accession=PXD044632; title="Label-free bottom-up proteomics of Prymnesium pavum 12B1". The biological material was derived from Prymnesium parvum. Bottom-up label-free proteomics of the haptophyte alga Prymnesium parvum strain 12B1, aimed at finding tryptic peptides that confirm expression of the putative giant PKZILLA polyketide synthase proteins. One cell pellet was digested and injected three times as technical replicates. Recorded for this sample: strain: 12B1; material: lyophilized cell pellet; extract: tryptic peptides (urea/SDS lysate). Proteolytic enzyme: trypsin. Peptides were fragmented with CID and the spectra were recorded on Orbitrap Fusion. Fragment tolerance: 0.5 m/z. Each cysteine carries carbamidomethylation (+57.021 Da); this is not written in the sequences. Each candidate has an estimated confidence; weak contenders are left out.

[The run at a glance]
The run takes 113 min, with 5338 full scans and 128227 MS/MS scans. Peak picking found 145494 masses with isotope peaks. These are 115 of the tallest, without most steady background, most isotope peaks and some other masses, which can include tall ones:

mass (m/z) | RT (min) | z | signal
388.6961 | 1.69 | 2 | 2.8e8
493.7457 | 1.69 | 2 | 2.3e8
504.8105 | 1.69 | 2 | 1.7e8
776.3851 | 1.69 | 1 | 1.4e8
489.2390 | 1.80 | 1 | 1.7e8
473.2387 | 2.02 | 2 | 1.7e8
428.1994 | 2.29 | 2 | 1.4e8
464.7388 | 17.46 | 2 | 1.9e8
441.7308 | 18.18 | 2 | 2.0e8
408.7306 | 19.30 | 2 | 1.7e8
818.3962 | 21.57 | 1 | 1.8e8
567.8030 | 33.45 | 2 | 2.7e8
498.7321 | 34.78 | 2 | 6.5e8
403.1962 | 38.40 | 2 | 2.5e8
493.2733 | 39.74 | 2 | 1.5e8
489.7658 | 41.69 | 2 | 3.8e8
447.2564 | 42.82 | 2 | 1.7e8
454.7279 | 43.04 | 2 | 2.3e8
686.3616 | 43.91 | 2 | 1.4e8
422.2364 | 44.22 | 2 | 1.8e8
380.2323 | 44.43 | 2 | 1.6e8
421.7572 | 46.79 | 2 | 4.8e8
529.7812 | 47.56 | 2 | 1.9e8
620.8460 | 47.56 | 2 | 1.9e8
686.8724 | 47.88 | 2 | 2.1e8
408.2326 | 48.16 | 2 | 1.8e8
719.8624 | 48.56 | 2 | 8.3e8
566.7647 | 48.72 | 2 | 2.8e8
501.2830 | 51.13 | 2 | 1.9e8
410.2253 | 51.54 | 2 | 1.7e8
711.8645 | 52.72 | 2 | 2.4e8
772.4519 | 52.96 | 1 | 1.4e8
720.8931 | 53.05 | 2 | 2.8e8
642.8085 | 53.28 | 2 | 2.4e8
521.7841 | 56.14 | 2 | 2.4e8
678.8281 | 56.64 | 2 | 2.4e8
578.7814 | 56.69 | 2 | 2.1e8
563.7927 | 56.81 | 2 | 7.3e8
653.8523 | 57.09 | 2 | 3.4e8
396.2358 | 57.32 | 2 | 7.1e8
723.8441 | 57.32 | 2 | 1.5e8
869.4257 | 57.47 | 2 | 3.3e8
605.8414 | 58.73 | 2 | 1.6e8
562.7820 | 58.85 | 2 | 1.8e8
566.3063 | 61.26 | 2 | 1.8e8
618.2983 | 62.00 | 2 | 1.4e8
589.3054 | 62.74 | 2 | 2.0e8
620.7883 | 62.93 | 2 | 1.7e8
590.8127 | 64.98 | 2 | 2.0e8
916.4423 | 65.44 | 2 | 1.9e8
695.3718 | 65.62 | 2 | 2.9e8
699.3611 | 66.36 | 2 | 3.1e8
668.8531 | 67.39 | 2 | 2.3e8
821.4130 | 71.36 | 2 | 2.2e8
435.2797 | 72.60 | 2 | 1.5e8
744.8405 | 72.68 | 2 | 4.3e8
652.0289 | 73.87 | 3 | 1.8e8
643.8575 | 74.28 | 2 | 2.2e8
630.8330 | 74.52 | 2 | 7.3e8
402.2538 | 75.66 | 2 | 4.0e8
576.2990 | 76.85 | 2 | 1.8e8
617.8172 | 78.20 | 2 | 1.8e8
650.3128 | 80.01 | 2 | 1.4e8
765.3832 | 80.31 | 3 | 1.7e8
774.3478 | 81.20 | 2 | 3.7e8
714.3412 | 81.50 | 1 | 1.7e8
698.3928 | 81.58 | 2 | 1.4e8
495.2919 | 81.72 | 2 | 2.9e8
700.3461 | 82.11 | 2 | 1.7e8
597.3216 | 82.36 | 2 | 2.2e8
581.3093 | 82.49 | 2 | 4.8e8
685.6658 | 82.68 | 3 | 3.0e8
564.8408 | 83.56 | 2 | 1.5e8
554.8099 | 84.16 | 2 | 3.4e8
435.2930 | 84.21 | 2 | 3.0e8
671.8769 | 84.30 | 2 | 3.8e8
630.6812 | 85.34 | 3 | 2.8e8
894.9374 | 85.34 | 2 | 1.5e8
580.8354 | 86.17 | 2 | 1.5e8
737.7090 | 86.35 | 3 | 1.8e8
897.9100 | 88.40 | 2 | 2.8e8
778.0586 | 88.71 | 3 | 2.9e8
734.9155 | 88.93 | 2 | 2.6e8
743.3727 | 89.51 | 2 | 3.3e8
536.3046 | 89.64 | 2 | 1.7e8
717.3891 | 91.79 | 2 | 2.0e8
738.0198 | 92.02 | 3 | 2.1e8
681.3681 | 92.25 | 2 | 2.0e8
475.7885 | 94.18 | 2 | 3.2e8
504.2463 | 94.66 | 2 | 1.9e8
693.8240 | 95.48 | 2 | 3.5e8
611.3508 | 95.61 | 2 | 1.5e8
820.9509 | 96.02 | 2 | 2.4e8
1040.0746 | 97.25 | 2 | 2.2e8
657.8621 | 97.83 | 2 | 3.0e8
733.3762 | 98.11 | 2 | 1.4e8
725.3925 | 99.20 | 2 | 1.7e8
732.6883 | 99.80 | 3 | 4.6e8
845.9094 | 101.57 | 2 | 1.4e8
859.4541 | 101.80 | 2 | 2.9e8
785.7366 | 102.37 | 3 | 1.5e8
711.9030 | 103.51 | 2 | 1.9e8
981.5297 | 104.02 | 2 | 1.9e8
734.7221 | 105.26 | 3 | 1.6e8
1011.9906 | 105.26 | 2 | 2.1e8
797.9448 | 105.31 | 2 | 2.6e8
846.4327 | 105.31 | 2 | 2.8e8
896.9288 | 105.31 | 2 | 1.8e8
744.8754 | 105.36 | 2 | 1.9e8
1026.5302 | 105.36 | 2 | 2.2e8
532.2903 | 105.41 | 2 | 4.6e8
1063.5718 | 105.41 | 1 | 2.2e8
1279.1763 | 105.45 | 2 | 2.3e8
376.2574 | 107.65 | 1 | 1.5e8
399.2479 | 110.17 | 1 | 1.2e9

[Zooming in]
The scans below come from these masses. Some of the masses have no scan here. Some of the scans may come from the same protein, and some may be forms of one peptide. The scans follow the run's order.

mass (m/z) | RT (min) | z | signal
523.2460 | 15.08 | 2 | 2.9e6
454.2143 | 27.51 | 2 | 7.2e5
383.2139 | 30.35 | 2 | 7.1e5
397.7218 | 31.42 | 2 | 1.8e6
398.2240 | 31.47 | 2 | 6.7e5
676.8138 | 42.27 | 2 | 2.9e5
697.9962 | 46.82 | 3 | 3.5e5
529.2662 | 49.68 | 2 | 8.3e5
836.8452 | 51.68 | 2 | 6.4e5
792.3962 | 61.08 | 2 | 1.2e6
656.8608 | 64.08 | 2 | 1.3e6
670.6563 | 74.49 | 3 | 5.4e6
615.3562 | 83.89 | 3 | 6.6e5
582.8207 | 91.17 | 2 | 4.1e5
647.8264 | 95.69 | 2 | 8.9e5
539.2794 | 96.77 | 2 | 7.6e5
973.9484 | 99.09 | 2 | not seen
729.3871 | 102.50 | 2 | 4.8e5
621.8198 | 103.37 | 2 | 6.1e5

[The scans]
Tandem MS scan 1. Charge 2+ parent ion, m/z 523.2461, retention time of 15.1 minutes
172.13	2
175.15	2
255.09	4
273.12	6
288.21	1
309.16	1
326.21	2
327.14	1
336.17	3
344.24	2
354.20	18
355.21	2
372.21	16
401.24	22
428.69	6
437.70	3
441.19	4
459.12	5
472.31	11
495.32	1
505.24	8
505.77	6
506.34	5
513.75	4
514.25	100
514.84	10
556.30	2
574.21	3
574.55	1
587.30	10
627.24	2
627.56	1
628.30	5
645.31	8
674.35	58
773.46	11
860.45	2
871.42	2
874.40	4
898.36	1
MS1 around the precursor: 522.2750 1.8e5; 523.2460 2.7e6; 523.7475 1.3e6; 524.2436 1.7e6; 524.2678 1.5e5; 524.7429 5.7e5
Annotation:
* 175.15 = y1
* 401.24 = y3
* 472.31 = y4
* 587.30 = y5
* 674.35 = y6
* 773.46 = y7
* 874.40 = y8
* 437.70 = y8^2
* 172.13 = b2
* 273.12 = b3
* 372.21 = b4
* 459.12 = b5
* 574.21 = b6
* 645.31 = b7
* 871.42 = b9
* 428.69 = y8-18^2
* 255.09 = b3-18
* 354.20 = b4-18
* 441.19 = b5-18
* 556.30 = b6-18
* 627.24 = b7-18
* 628.30 = b7-17
* 344.24 = a4
* 514.25 = p-18^2
Hits:
1) GNTVSDAPER, 0.99
Protein: Magnesium transporter (AB1Y20_021554, A0AB34JMI6)

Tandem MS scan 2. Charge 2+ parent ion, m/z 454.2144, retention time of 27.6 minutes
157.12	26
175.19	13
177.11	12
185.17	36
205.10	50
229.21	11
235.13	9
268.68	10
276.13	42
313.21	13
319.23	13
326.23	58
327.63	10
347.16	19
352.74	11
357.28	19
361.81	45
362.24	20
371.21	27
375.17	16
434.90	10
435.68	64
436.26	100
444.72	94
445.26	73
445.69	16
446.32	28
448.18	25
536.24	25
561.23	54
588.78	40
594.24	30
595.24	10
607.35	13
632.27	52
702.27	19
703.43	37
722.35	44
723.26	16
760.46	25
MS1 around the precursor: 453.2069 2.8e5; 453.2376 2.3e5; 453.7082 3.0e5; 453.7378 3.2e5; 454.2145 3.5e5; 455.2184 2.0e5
Annotation:
* 175.19 = y1
* 375.17 = y3
* 561.23 = y5
* 632.27 = y6
* 703.43 = y7
* 760.46 = y8
* 205.10 = b2
* 276.13 = b3
* 347.16 = b4
* 157.12 = y1-18
* 357.28 = y3-18
* 177.11 = a2
* 445.26 = p-18^2
Hits:
1) FGAADAAER, 0.99
Protein: Nitroreductase domain-containing protein (AB1Y20_016430, A0AB34IF60)

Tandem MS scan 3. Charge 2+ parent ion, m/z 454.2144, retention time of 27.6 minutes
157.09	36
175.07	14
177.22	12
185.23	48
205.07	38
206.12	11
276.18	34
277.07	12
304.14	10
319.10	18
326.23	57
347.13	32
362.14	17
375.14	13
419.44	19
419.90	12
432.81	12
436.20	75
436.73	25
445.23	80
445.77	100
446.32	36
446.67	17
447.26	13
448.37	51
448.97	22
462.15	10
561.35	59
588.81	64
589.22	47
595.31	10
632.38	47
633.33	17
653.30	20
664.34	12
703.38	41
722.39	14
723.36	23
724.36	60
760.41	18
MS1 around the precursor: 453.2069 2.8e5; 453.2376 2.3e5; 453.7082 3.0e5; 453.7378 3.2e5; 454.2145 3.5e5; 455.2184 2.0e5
Same precursor as scan 2 and at about the same time. Shared peaks include scan 2's b3, b4, y1, y3, y5, y6, y7 and y8.
Annotation:
* 175.07 = y1
* 304.14 = y2
* 375.14 = y3
* 446.32 = y4
* 561.35 = y5
* 632.38 = y6
* 703.38 = y7
* 760.41 = y8
* 205.07 = b2
* 276.18 = b3
* 347.13 = b4
* 462.15 = b5
* 157.09 = y1-18
* 177.22 = a2
* 445.23 = p-18^2
* 633.33 = y6 isotope
Hits:
1) FGAADAAER, 0.99
Protein: Nitroreductase domain-containing protein (AB1Y20_016430, A0AB34IF60)

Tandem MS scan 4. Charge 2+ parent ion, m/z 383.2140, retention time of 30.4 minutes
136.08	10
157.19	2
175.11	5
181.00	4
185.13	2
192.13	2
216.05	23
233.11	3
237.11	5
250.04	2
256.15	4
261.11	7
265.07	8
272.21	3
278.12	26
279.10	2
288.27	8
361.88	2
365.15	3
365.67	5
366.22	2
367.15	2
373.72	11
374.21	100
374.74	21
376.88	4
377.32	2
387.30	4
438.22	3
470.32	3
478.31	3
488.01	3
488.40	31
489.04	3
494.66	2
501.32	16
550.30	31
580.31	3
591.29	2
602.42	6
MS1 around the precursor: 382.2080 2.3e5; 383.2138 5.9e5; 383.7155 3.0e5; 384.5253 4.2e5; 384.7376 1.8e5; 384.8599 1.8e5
Annotation:
* 175.11 = y1
* 288.27 = y2
* 387.30 = y3
* 550.30 = y4
* 216.05 = b3
* 478.31 = b5
* 591.29 = b6
* 374.21 = p-18^2
* 136.08 = immonium Y
Hits:
1) ASGYVLR, 0.90
2) YASGVLR, 0.05
Protein: JmjC domain-containing protein (AB1Y20_003393, A0AB34JE28)

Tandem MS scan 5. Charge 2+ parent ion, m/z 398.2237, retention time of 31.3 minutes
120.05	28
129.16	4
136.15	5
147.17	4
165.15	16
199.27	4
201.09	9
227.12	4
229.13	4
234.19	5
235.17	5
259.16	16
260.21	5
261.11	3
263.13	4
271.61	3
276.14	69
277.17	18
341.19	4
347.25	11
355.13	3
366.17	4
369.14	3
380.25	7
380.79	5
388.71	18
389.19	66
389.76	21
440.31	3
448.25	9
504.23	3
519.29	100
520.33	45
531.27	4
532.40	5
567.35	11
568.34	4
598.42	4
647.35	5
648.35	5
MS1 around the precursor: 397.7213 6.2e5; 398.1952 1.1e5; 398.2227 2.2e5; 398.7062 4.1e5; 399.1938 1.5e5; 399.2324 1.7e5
Annotation:
* 147.17 = y1
* 234.19 = y2
* 519.29 = y5
* 647.35 = y6
* 276.14 = b2
* 648.35 = b6
* 129.16 = y1-18
* 259.16 = b2-17
* 347.25 = y3 or b3
* 448.25 = y4 or b4
* 389.19 = p-18^2
* 520.33 = y5 isotope
Hits:
1) FQATLSK selected as M+1, 0.50
2) FQATISK selected as M+1, 0.50
Protein: AAA+ ATPase domain-containing protein (AB1Y20_004711, A0AB34IYX4)

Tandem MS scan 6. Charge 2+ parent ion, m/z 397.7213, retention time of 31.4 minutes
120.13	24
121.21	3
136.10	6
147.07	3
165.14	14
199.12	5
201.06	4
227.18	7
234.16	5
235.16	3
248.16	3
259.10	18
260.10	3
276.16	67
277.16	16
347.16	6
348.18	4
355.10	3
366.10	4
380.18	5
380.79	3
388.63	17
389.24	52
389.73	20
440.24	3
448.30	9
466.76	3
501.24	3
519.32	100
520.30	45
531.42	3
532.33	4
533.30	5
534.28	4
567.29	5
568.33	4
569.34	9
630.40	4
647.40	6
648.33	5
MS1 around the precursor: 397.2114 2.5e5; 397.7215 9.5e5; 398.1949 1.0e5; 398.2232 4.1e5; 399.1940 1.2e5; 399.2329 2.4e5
Annotation:
* 147.07 = y1
* 234.16 = y2
* 448.30 = y4
* 519.32 = y5
* 647.40 = y6
* 276.16 = b2
* 648.33 = b6
* 501.24 = y5-18
* 259.10 = b2-17
* 248.16 = a2
* 533.30 = a5
* 388.63 = p-18^2
* 520.30 = y5 isotope
Hits:
1) FQATISK, 0.60
2) FQATLSK, 0.30
3) another sequence or form, 0.10
Protein: AAA+ ATPase domain-containing protein (AB1Y20_004711, A0AB34IYX4)

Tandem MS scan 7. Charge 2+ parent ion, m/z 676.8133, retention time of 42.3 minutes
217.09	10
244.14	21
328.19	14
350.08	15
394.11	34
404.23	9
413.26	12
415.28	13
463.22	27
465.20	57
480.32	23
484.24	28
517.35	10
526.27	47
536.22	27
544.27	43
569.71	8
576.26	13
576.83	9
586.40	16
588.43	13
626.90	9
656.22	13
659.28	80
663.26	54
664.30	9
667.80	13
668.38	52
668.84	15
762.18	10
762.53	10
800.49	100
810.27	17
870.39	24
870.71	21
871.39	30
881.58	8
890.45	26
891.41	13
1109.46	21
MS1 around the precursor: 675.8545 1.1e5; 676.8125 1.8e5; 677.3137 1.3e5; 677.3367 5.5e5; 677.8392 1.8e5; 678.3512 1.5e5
Annotation:
* 244.14 = y2
* 576.26 = y5
* 663.26 = y6
* 890.45 = y8
* 463.22 = b4
* 1109.46 = b10
* 667.80 = p-18^2
* 664.30 = y6 isotope
* 891.41 = y8 isotope
Hits:
1) ANNYQVSSNMPK, 0.90
Protein: (S)-2-hydroxy-acid oxidase (AB1Y20_022309, A0AB34JI12)

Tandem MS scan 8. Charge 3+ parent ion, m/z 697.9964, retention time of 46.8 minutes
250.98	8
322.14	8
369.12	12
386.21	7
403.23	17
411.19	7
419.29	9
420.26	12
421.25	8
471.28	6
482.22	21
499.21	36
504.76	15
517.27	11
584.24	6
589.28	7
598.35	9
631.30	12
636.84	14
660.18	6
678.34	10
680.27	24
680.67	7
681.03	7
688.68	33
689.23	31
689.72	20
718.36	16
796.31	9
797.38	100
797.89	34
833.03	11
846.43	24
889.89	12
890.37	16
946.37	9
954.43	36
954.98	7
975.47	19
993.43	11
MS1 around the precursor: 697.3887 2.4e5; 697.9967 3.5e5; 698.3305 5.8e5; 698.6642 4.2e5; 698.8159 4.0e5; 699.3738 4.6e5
Annotation:
* 584.24 = y5
* 504.76 = y9^2
* 797.38 = y15^2
* 833.03 = y16^2
* 890.37 = y17^2
* 954.43 = y18^2
* 636.84 = y18^3
* 499.21 = b5
* 796.31 = y7-18
* 411.19 = b4-17
* 482.22 = b5-17
* 471.28 = a5
Hits:
1) ALENAPASDSQPPMVGQSHR, 0.90
Protein: AAA+ ATPase domain-containing protein (AB1Y20_004711, A0AB34IYX4)

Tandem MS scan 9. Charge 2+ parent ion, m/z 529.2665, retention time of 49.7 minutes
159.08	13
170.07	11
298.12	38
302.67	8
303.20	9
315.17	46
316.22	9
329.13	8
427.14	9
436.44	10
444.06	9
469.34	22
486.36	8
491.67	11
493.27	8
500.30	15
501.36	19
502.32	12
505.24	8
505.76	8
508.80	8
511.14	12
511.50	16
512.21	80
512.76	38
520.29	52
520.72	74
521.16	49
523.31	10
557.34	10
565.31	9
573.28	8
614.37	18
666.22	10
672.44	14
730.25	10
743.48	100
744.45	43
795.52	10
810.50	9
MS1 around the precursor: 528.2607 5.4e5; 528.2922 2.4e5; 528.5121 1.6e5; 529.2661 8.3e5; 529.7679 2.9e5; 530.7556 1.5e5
Annotation:
* 501.36 = y5
* 614.37 = y6
* 743.48 = y7
* 436.44 = y8^2
* 315.17 = b2
* 557.34 = b4
* 298.12 = b2-17
* 427.14 = b3-17
* 520.72 = p-18^2
* 744.45 = y7 isotope
Hits:
1) WQELPEGAK, 0.80
2) another sequence or form, 0.20
Protein: Uncharacterized protein (AB1Y20_009909, A0AB34K5R6), if the peptide is right

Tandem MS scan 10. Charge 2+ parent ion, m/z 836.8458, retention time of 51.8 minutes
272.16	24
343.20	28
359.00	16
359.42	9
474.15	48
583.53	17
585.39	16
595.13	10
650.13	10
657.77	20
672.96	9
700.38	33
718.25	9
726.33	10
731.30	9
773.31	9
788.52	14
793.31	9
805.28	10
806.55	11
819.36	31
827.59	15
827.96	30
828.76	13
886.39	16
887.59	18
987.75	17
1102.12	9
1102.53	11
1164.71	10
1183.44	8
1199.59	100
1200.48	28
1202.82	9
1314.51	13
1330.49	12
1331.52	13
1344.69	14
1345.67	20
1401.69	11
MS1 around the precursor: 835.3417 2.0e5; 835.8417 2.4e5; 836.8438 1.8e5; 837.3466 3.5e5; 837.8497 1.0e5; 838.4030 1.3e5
Annotation:
* 272.16 = y2
* 343.20 = y3
* 585.39 = y5
* 700.38 = y6
* 886.39 = y8
* 1102.53 = y10
* 1199.59 = y11
* 1314.51 = y12
* 657.77 = y12^2
* 359.00 = b4
* 474.15 = b5
* 1330.49 = b13
* 1183.44 = b12-18
* 827.96 = p-18^2
* 1200.48 = y11 isotope
Hits:
1) DGGEDPDTGEDLEAPR, 0.99
Protein: AAA+ ATPase domain-containing protein (AB1Y20_004711, A0AB34IYX4)

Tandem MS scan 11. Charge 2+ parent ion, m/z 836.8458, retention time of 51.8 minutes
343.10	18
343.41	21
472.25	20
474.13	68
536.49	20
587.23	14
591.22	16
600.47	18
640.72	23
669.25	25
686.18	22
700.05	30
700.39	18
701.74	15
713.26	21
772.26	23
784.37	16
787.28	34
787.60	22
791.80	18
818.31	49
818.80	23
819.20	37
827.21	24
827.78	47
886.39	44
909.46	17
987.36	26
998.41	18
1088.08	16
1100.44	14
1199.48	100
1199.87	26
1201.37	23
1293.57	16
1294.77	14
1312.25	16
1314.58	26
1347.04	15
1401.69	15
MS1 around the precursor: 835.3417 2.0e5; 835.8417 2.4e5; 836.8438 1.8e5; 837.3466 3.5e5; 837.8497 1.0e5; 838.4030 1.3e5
Same precursor as scan 10 and at about the same time. Shared peaks include that scan's b5, y3, y6, y8, y11 and y12.
Annotation:
* 343.41 = y3
* 472.25 = y4
* 700.05 = y6
* 886.39 = y8
* 987.36 = y9
* 1199.48 = y11
* 600.47 = y11^2
* 1314.58 = y12
* 474.13 = b5
* 686.18 = b7
* 787.28 = b8
* 1201.37 = b12
* 1401.69 = b14
* 827.78 = p-18^2
Hits:
1) DGGEDPDTGEDLEAPR, 0.99
Protein: AAA+ ATPase domain-containing protein (AB1Y20_004711, A0AB34IYX4)

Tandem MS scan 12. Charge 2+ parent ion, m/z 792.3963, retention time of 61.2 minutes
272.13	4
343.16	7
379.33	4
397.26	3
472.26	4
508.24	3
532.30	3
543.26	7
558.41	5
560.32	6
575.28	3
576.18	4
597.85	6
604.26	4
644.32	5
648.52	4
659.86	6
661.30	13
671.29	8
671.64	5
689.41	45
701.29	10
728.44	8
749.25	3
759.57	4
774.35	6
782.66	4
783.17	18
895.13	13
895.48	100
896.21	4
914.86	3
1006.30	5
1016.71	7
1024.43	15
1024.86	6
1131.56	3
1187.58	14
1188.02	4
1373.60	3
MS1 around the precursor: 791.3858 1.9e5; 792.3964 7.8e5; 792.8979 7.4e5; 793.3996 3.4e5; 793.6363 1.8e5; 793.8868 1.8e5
Annotation:
* 604.26 = y6
* 701.29 = y7
* 895.48 = y9
* 1024.43 = y10
* 1187.58 = y11
* 1373.60 = y13
* 397.26 = b4
* 560.32 = b5
* 689.41 = b6
* 379.33 = b4-18
* 671.29 = b6-18
* 532.30 = a5
* 661.30 = a6
* 783.17 = p-18^2
Hits:
1) LPSVYEPPPPSSDAK, 0.90
Protein: Magnesium transporter (AB1Y20_021554, A0AB34JMI6)

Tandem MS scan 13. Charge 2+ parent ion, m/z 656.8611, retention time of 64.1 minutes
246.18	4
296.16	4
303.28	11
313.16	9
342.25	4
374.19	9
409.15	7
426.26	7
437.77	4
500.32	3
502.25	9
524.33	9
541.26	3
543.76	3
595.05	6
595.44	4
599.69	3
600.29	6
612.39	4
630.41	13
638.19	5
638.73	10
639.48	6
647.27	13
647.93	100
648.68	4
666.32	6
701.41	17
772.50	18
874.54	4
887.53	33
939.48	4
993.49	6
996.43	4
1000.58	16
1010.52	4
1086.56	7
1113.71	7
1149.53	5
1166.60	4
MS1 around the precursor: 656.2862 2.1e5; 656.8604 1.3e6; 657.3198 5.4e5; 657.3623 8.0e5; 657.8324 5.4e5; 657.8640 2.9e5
Annotation:
* 246.18 = y2
* 303.28 = y3
* 374.19 = y4
* 502.25 = y5
* 630.41 = y6
* 701.41 = y7
* 772.50 = y8
* 887.53 = y9
* 1000.58 = y10
* 1113.71 = y11
* 313.16 = b3
* 426.26 = b4
* 541.26 = b5
* 612.39 = b6
* 939.48 = b9
* 1010.52 = b10
* 296.16 = b3-17
* 409.15 = b4-17
* 524.33 = b5-17
* 595.44 = b6-17
* 666.32 = b7-17
* 993.49 = b10-17
* 1149.53 = b12-17
* 647.93 = p-18^2
Hits:
1) QALLDAAQQAGVK, 0.99
Protein: Uncharacterized protein (AB1Y20_009909, A0AB34K5R6)

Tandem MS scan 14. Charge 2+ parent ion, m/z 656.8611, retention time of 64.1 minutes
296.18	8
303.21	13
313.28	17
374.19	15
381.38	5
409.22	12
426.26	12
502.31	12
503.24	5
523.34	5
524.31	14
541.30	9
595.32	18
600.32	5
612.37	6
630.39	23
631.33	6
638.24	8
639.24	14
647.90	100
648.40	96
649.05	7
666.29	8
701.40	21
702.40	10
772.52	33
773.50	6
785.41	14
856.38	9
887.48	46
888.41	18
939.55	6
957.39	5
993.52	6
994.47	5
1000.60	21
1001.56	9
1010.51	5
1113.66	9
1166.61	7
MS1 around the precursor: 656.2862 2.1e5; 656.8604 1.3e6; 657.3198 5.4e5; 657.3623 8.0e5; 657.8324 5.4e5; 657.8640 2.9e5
Same precursor as scan 13 and at about the same time. Recurring here: that scan's y4, y5, y6, y7, y8, y9, y10 and y11.
Annotation:
* 303.21 = y3
* 374.19 = y4
* 502.31 = y5
* 630.39 = y6
* 701.40 = y7
* 772.52 = y8
* 887.48 = y9
* 1000.60 = y10
* 1113.66 = y11
* 313.28 = b3
* 426.26 = b4
* 541.30 = b5
* 612.37 = b6
* 939.55 = b9
* 1010.51 = b10
* 1166.61 = b12
* 296.18 = b3-17
* 409.22 = b4-17
* 523.34 = b5-18
* 524.31 = b5-17
* 595.32 = b6-17
* 666.29 = b7-17
* 993.52 = b10-17
* 647.90 = p-18^2
* 503.24 = y5 isotope
* 631.33 = y6 isotope
* 702.40 = y7 isotope
* 773.50 = y8 isotope
* 888.41 = y9 isotope
* 994.47 = b10-17 isotope
* 1001.56 = y10 isotope
Hits:
1) QALLDAAQQAGVK, 0.99
Protein: Uncharacterized protein (AB1Y20_009909, A0AB34K5R6)

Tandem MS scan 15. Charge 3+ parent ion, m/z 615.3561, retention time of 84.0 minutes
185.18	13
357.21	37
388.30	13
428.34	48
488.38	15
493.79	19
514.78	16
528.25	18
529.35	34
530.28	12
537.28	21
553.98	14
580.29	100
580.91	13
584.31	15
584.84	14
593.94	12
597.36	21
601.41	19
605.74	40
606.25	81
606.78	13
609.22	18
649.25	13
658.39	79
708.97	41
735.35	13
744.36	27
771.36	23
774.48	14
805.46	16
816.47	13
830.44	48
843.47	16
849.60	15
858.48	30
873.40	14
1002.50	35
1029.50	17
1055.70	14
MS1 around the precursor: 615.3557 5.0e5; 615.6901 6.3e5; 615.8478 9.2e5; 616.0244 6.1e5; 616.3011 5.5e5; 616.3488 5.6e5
Annotation:
* 357.21 = y3
* 428.34 = y4
* 529.35 = y5
* 658.39 = y6
* 771.36 = y7
* 858.48 = y8
* 830.44 = y16^2
* 553.98 = y16^3
* 185.18 = b2
* 873.40 = b9
* 493.79 = b10^2
* 537.28 = b11^2
* 593.94 = b12^2
* 708.97 = b14^2
* 744.36 = b15^2
* 849.60 = b17^2
* 584.84 = b12-18^2
* 774.48 = a8
* 530.28 = y5 isotope
Hits:
1) IAPVHNIGALSLETAPLK, 0.99
Protein: AAA+ ATPase domain-containing protein (AB1Y20_004711, A0AB34IYX4)

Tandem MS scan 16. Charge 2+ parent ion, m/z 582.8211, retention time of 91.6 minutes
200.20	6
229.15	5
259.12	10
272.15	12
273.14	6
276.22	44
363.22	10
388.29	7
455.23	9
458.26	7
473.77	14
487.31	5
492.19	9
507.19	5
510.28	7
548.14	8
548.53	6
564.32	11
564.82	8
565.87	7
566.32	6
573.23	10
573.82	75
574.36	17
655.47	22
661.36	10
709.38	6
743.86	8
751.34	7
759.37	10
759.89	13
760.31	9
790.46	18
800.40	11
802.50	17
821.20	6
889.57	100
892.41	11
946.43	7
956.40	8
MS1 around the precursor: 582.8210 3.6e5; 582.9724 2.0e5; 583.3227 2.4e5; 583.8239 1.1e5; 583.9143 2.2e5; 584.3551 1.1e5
Annotation:
* 487.31 = y5
* 655.47 = y7
* 802.50 = y8
* 889.57 = y9
* 276.22 = b2
* 363.22 = b3
* 510.28 = b4
* 259.12 = b2-17
* 492.19 = b4-18
* 661.36 = b6-17
* 573.82 = p-18^2
Hits:
1) FQSFPAGLLGK, 0.90
Protein: Magnesium transporter (AB1Y20_021554, A0AB34JMI6)

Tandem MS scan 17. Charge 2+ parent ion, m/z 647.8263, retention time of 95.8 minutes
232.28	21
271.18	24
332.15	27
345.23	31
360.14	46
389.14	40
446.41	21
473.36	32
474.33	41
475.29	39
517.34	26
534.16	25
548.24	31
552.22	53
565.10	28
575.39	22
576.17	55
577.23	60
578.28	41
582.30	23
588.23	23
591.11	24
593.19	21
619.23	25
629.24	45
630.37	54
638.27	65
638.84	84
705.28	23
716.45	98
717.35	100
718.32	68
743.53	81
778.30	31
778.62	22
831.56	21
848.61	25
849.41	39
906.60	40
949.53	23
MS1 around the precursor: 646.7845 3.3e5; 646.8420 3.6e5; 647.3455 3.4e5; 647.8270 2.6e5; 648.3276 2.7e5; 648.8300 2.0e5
Annotation:
* 446.41 = y4
* 517.34 = y5
* 630.37 = y6
* 743.53 = y7
* 906.60 = y8
* 389.14 = b4
* 552.22 = b5
* 778.30 = b7
* 849.41 = b8
* 534.16 = b5-18
* 638.84 = p-18^2
Hits:
1) DSDAYILADALK, 0.90
Protein: Uncharacterized protein (AB1Y20_009909, A0AB34K5R6)

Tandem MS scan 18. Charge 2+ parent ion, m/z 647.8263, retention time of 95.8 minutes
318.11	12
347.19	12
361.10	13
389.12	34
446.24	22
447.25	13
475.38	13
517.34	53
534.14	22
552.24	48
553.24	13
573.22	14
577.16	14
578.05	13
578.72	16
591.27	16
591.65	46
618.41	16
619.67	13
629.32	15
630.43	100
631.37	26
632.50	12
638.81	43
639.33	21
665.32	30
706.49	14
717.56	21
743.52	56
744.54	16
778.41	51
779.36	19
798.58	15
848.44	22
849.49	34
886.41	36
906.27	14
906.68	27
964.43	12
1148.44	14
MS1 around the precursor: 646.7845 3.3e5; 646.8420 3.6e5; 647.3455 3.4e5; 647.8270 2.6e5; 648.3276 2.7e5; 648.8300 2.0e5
The same precursor as scan 17 and at about the same time. The peaks in common include scan 17's b5, b7, b8, y4, y5, y6, y7 and y8.
Annotation:
* 446.24 = y4
* 517.34 = y5
* 630.43 = y6
* 743.52 = y7
* 906.68 = y8
* 318.11 = b3
* 389.12 = b4
* 552.24 = b5
* 665.32 = b6
* 778.41 = b7
* 849.49 = b8
* 964.43 = b9
* 1148.44 = b11
* 534.14 = b5-18
* 361.10 = a4
* 638.81 = p-18^2
* 553.24 = b5 isotope
* 631.37 = y6 isotope
* 744.54 = y7 isotope
* 779.36 = b7 isotope
Hits:
1) DSDAYILADALK, 0.99
Protein: Uncharacterized protein (AB1Y20_009909, A0AB34K5R6)

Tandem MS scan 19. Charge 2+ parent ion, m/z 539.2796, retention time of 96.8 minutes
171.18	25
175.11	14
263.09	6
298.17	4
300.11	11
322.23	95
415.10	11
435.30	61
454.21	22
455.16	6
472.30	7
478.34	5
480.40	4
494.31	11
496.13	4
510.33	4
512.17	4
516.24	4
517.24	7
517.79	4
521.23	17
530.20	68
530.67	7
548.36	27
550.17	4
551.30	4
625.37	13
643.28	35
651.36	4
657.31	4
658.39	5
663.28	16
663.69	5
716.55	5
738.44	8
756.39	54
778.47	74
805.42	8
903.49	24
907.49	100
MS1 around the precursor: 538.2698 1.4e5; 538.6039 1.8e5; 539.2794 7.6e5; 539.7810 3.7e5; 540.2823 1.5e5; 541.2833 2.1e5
Annotation:
* 175.11 = y1
* 322.23 = y2
* 435.30 = y3
* 548.36 = y4
* 663.28 = y5
* 778.47 = y6
* 907.49 = y7
* 454.21 = y7^2
* 171.18 = b2
* 300.11 = b3
* 415.10 = b4
* 643.28 = b6
* 756.39 = b7
* 903.49 = b8
* 512.17 = b5-18
* 625.37 = b6-18
* 738.44 = b7-18
Hits:
1) GLEDDLLFR, 0.99
Protein: AAA+ ATPase domain-containing protein (AB1Y20_004711, A0AB34IYX4)

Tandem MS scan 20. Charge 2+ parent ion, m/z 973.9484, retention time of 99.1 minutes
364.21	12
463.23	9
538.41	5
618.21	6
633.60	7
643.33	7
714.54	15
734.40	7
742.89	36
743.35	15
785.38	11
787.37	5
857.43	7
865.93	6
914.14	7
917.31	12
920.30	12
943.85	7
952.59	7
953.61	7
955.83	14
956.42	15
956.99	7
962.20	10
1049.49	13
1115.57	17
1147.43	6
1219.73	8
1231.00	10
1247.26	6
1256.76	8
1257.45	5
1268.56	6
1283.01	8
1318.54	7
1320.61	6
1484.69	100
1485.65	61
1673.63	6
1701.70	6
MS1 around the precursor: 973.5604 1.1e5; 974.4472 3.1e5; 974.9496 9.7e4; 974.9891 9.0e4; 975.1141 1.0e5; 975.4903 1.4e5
Annotation:
* 643.33 = y5
* 714.54 = y6
* 785.38 = y7
* 1256.76 = y12
* 1484.69 = y14
* 742.89 = y14^2
* 364.21 = b3
* 463.23 = b4
* 1049.49 = b10
* 1701.70 = b16
* 952.59 = y9-17
* 1485.65 = y14 isotope
Hits:
1) EAYVPMDDGALAAYYAAR, 0.90
Protein: Nitroreductase domain-containing protein (AB1Y20_016430, A0AB34IF60)

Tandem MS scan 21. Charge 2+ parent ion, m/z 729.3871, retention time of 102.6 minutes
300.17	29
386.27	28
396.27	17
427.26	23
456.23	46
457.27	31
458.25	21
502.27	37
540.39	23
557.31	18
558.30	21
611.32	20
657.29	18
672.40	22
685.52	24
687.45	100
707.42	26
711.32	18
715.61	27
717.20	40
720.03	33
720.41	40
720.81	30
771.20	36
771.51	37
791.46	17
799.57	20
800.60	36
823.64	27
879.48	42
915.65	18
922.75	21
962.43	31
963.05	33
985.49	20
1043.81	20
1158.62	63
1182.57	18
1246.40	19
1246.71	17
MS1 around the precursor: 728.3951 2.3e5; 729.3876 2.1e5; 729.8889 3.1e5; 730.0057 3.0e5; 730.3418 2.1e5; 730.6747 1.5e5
Annotation:
* 502.27 = y4
* 687.45 = y6
* 800.60 = y7
* 915.65 = y8
* 1043.81 = y9
* 1158.62 = y10
* 300.17 = b2
* 771.51 = b6
* 1182.57 = b10
* 720.41 = p-18^2
Hits:
1) LWDQDIGQLITR, 0.99
Protein: AAA+ ATPase domain-containing protein (AB1Y20_004711, A0AB34IYX4)

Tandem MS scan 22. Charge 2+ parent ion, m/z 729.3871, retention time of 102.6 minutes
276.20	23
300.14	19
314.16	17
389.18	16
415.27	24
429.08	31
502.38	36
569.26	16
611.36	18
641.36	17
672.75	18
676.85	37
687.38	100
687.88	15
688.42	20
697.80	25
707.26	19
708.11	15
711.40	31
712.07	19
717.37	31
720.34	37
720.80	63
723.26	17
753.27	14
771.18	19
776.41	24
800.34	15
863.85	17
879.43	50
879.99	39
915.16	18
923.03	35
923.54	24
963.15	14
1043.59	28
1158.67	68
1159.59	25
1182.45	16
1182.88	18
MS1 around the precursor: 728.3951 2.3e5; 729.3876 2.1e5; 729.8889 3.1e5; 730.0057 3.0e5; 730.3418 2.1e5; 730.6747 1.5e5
Same precursor as scan 21 and at about the same time. The peaks in common include that scan's b2, y4, y6, y9 and y10.
Annotation:
* 276.20 = y2
* 389.18 = y3
* 502.38 = y4
* 687.38 = y6
* 1043.59 = y9
* 1158.67 = y10
* 300.14 = b2
* 415.27 = b3
* 641.36 = b5-17
* 720.80 = p-18^2
* 1159.59 = y10 isotope
Hits:
1) LWDQDIGQLITR, 0.99
Protein: AAA+ ATPase domain-containing protein (AB1Y20_004711, A0AB34IYX4)

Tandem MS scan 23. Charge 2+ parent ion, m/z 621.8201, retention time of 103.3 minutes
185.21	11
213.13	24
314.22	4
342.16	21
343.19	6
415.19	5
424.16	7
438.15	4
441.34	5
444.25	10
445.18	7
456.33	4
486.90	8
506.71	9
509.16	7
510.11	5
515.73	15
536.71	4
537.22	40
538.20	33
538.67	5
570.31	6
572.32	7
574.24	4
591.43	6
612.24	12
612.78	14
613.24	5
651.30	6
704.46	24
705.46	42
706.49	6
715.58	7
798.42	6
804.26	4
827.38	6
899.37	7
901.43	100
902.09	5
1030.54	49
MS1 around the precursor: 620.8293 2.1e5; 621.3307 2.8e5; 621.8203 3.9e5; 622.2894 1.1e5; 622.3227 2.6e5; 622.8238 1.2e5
Annotation:
* 441.34 = y3
* 570.31 = y4
* 804.26 = y6
* 901.43 = y7
* 1030.54 = y8
* 515.73 = y8^2
* 572.32 = y9^2
* 213.13 = b2
* 342.16 = b3
* 424.16 = y3-17
* 506.71 = y8-18^2
* 185.21 = a2
* 314.22 = a3
* 612.78 = p-18^2
Hits:
1) VLEPSFEFFK, 0.99
Protein: AAA+ ATPase domain-containing protein (AB1Y20_004711, A0AB34IYX4)

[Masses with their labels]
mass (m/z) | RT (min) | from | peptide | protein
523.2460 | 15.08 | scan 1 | GNTVSDAPER | Magnesium transporter (A0AB34JMI6)
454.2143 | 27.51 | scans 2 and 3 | FGAADAAER | Nitroreductase domain-containing protein (A0AB34IF60)
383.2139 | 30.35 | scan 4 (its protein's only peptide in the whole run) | ASGYVLR | JmjC domain-containing protein (A0AB34JE28) (rests on one peptide)
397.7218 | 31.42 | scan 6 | FQATISK (I or L uncertain) | AAA+ ATPase domain-containing protein (A0AB34IYX4)
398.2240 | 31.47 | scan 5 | FQATLSK selected as M+1 (I or L uncertain) | AAA+ ATPase domain-containing protein (A0AB34IYX4)
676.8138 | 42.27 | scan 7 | ANNYQVSSNMPK | (S)-2-hydroxy-acid oxidase (A0AB34JI12)
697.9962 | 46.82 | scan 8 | ALENAPASDSQPPMVGQSHR | AAA+ ATPase domain-containing protein (A0AB34IYX4)
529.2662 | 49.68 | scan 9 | WQELPEGAK (uncertain) | Uncharacterized protein (A0AB34K5R6), if the peptide is right
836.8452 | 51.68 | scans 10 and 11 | DGGEDPDTGEDLEAPR | AAA+ ATPase domain-containing protein (A0AB34IYX4)
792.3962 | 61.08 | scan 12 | LPSVYEPPPPSSDAK | Magnesium transporter (A0AB34JMI6)
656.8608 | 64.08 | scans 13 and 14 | QALLDAAQQAGVK | Uncharacterized protein (A0AB34K5R6)
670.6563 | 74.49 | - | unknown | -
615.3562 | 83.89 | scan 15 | IAPVHNIGALSLETAPLK | AAA+ ATPase domain-containing protein (A0AB34IYX4)
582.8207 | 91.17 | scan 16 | FQSFPAGLLGK | Magnesium transporter (A0AB34JMI6)
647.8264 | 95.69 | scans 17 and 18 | DSDAYILADALK | Uncharacterized protein (A0AB34K5R6)
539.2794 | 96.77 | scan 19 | GLEDDLLFR | AAA+ ATPase domain-containing protein (A0AB34IYX4)
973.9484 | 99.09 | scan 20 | EAYVPMDDGALAAYYAAR | Nitroreductase domain-containing protein (A0AB34IF60)
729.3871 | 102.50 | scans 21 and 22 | LWDQDIGQLITR | AAA+ ATPase domain-containing protein (A0AB34IYX4)
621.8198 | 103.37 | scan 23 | VLEPSFEFFK | AAA+ ATPase domain-containing protein (A0AB34IYX4)

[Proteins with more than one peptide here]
- Scans 1, 12 and 16: 3 peptides of Magnesium transporter (AB1Y20_021554, A0AB34JMI6). These scans cover residues 343-357, 366-375 and 496-506 of its 561 residues.
- Scans 2, 3 and 20: 2 peptides of Nitroreductase domain-containing protein (AB1Y20_016430, A0AB34IF60). These scans cover residues 217-234 and 320-328 of its 328 residues.
- Scans 5, 6, 8, 10, 11, 15, 19, 21, 22 and 23: 8 peptides of AAA+ ATPase domain-containing protein (AB1Y20_004711, A0AB34IYX4). These scans cover residues 392-403, 1092-1109, 2174-2193, 2786-2801, 2884-2890, 3675-3683 and 4200-4209 of its 4553 residues.
- Scans 13, 14, 17 and 18: 2 peptides of Uncharacterized protein (AB1Y20_009909, A0AB34K5R6). These scans cover residues 362-373 and 416-428 of its 477 residues. Scan 9 may belong here too.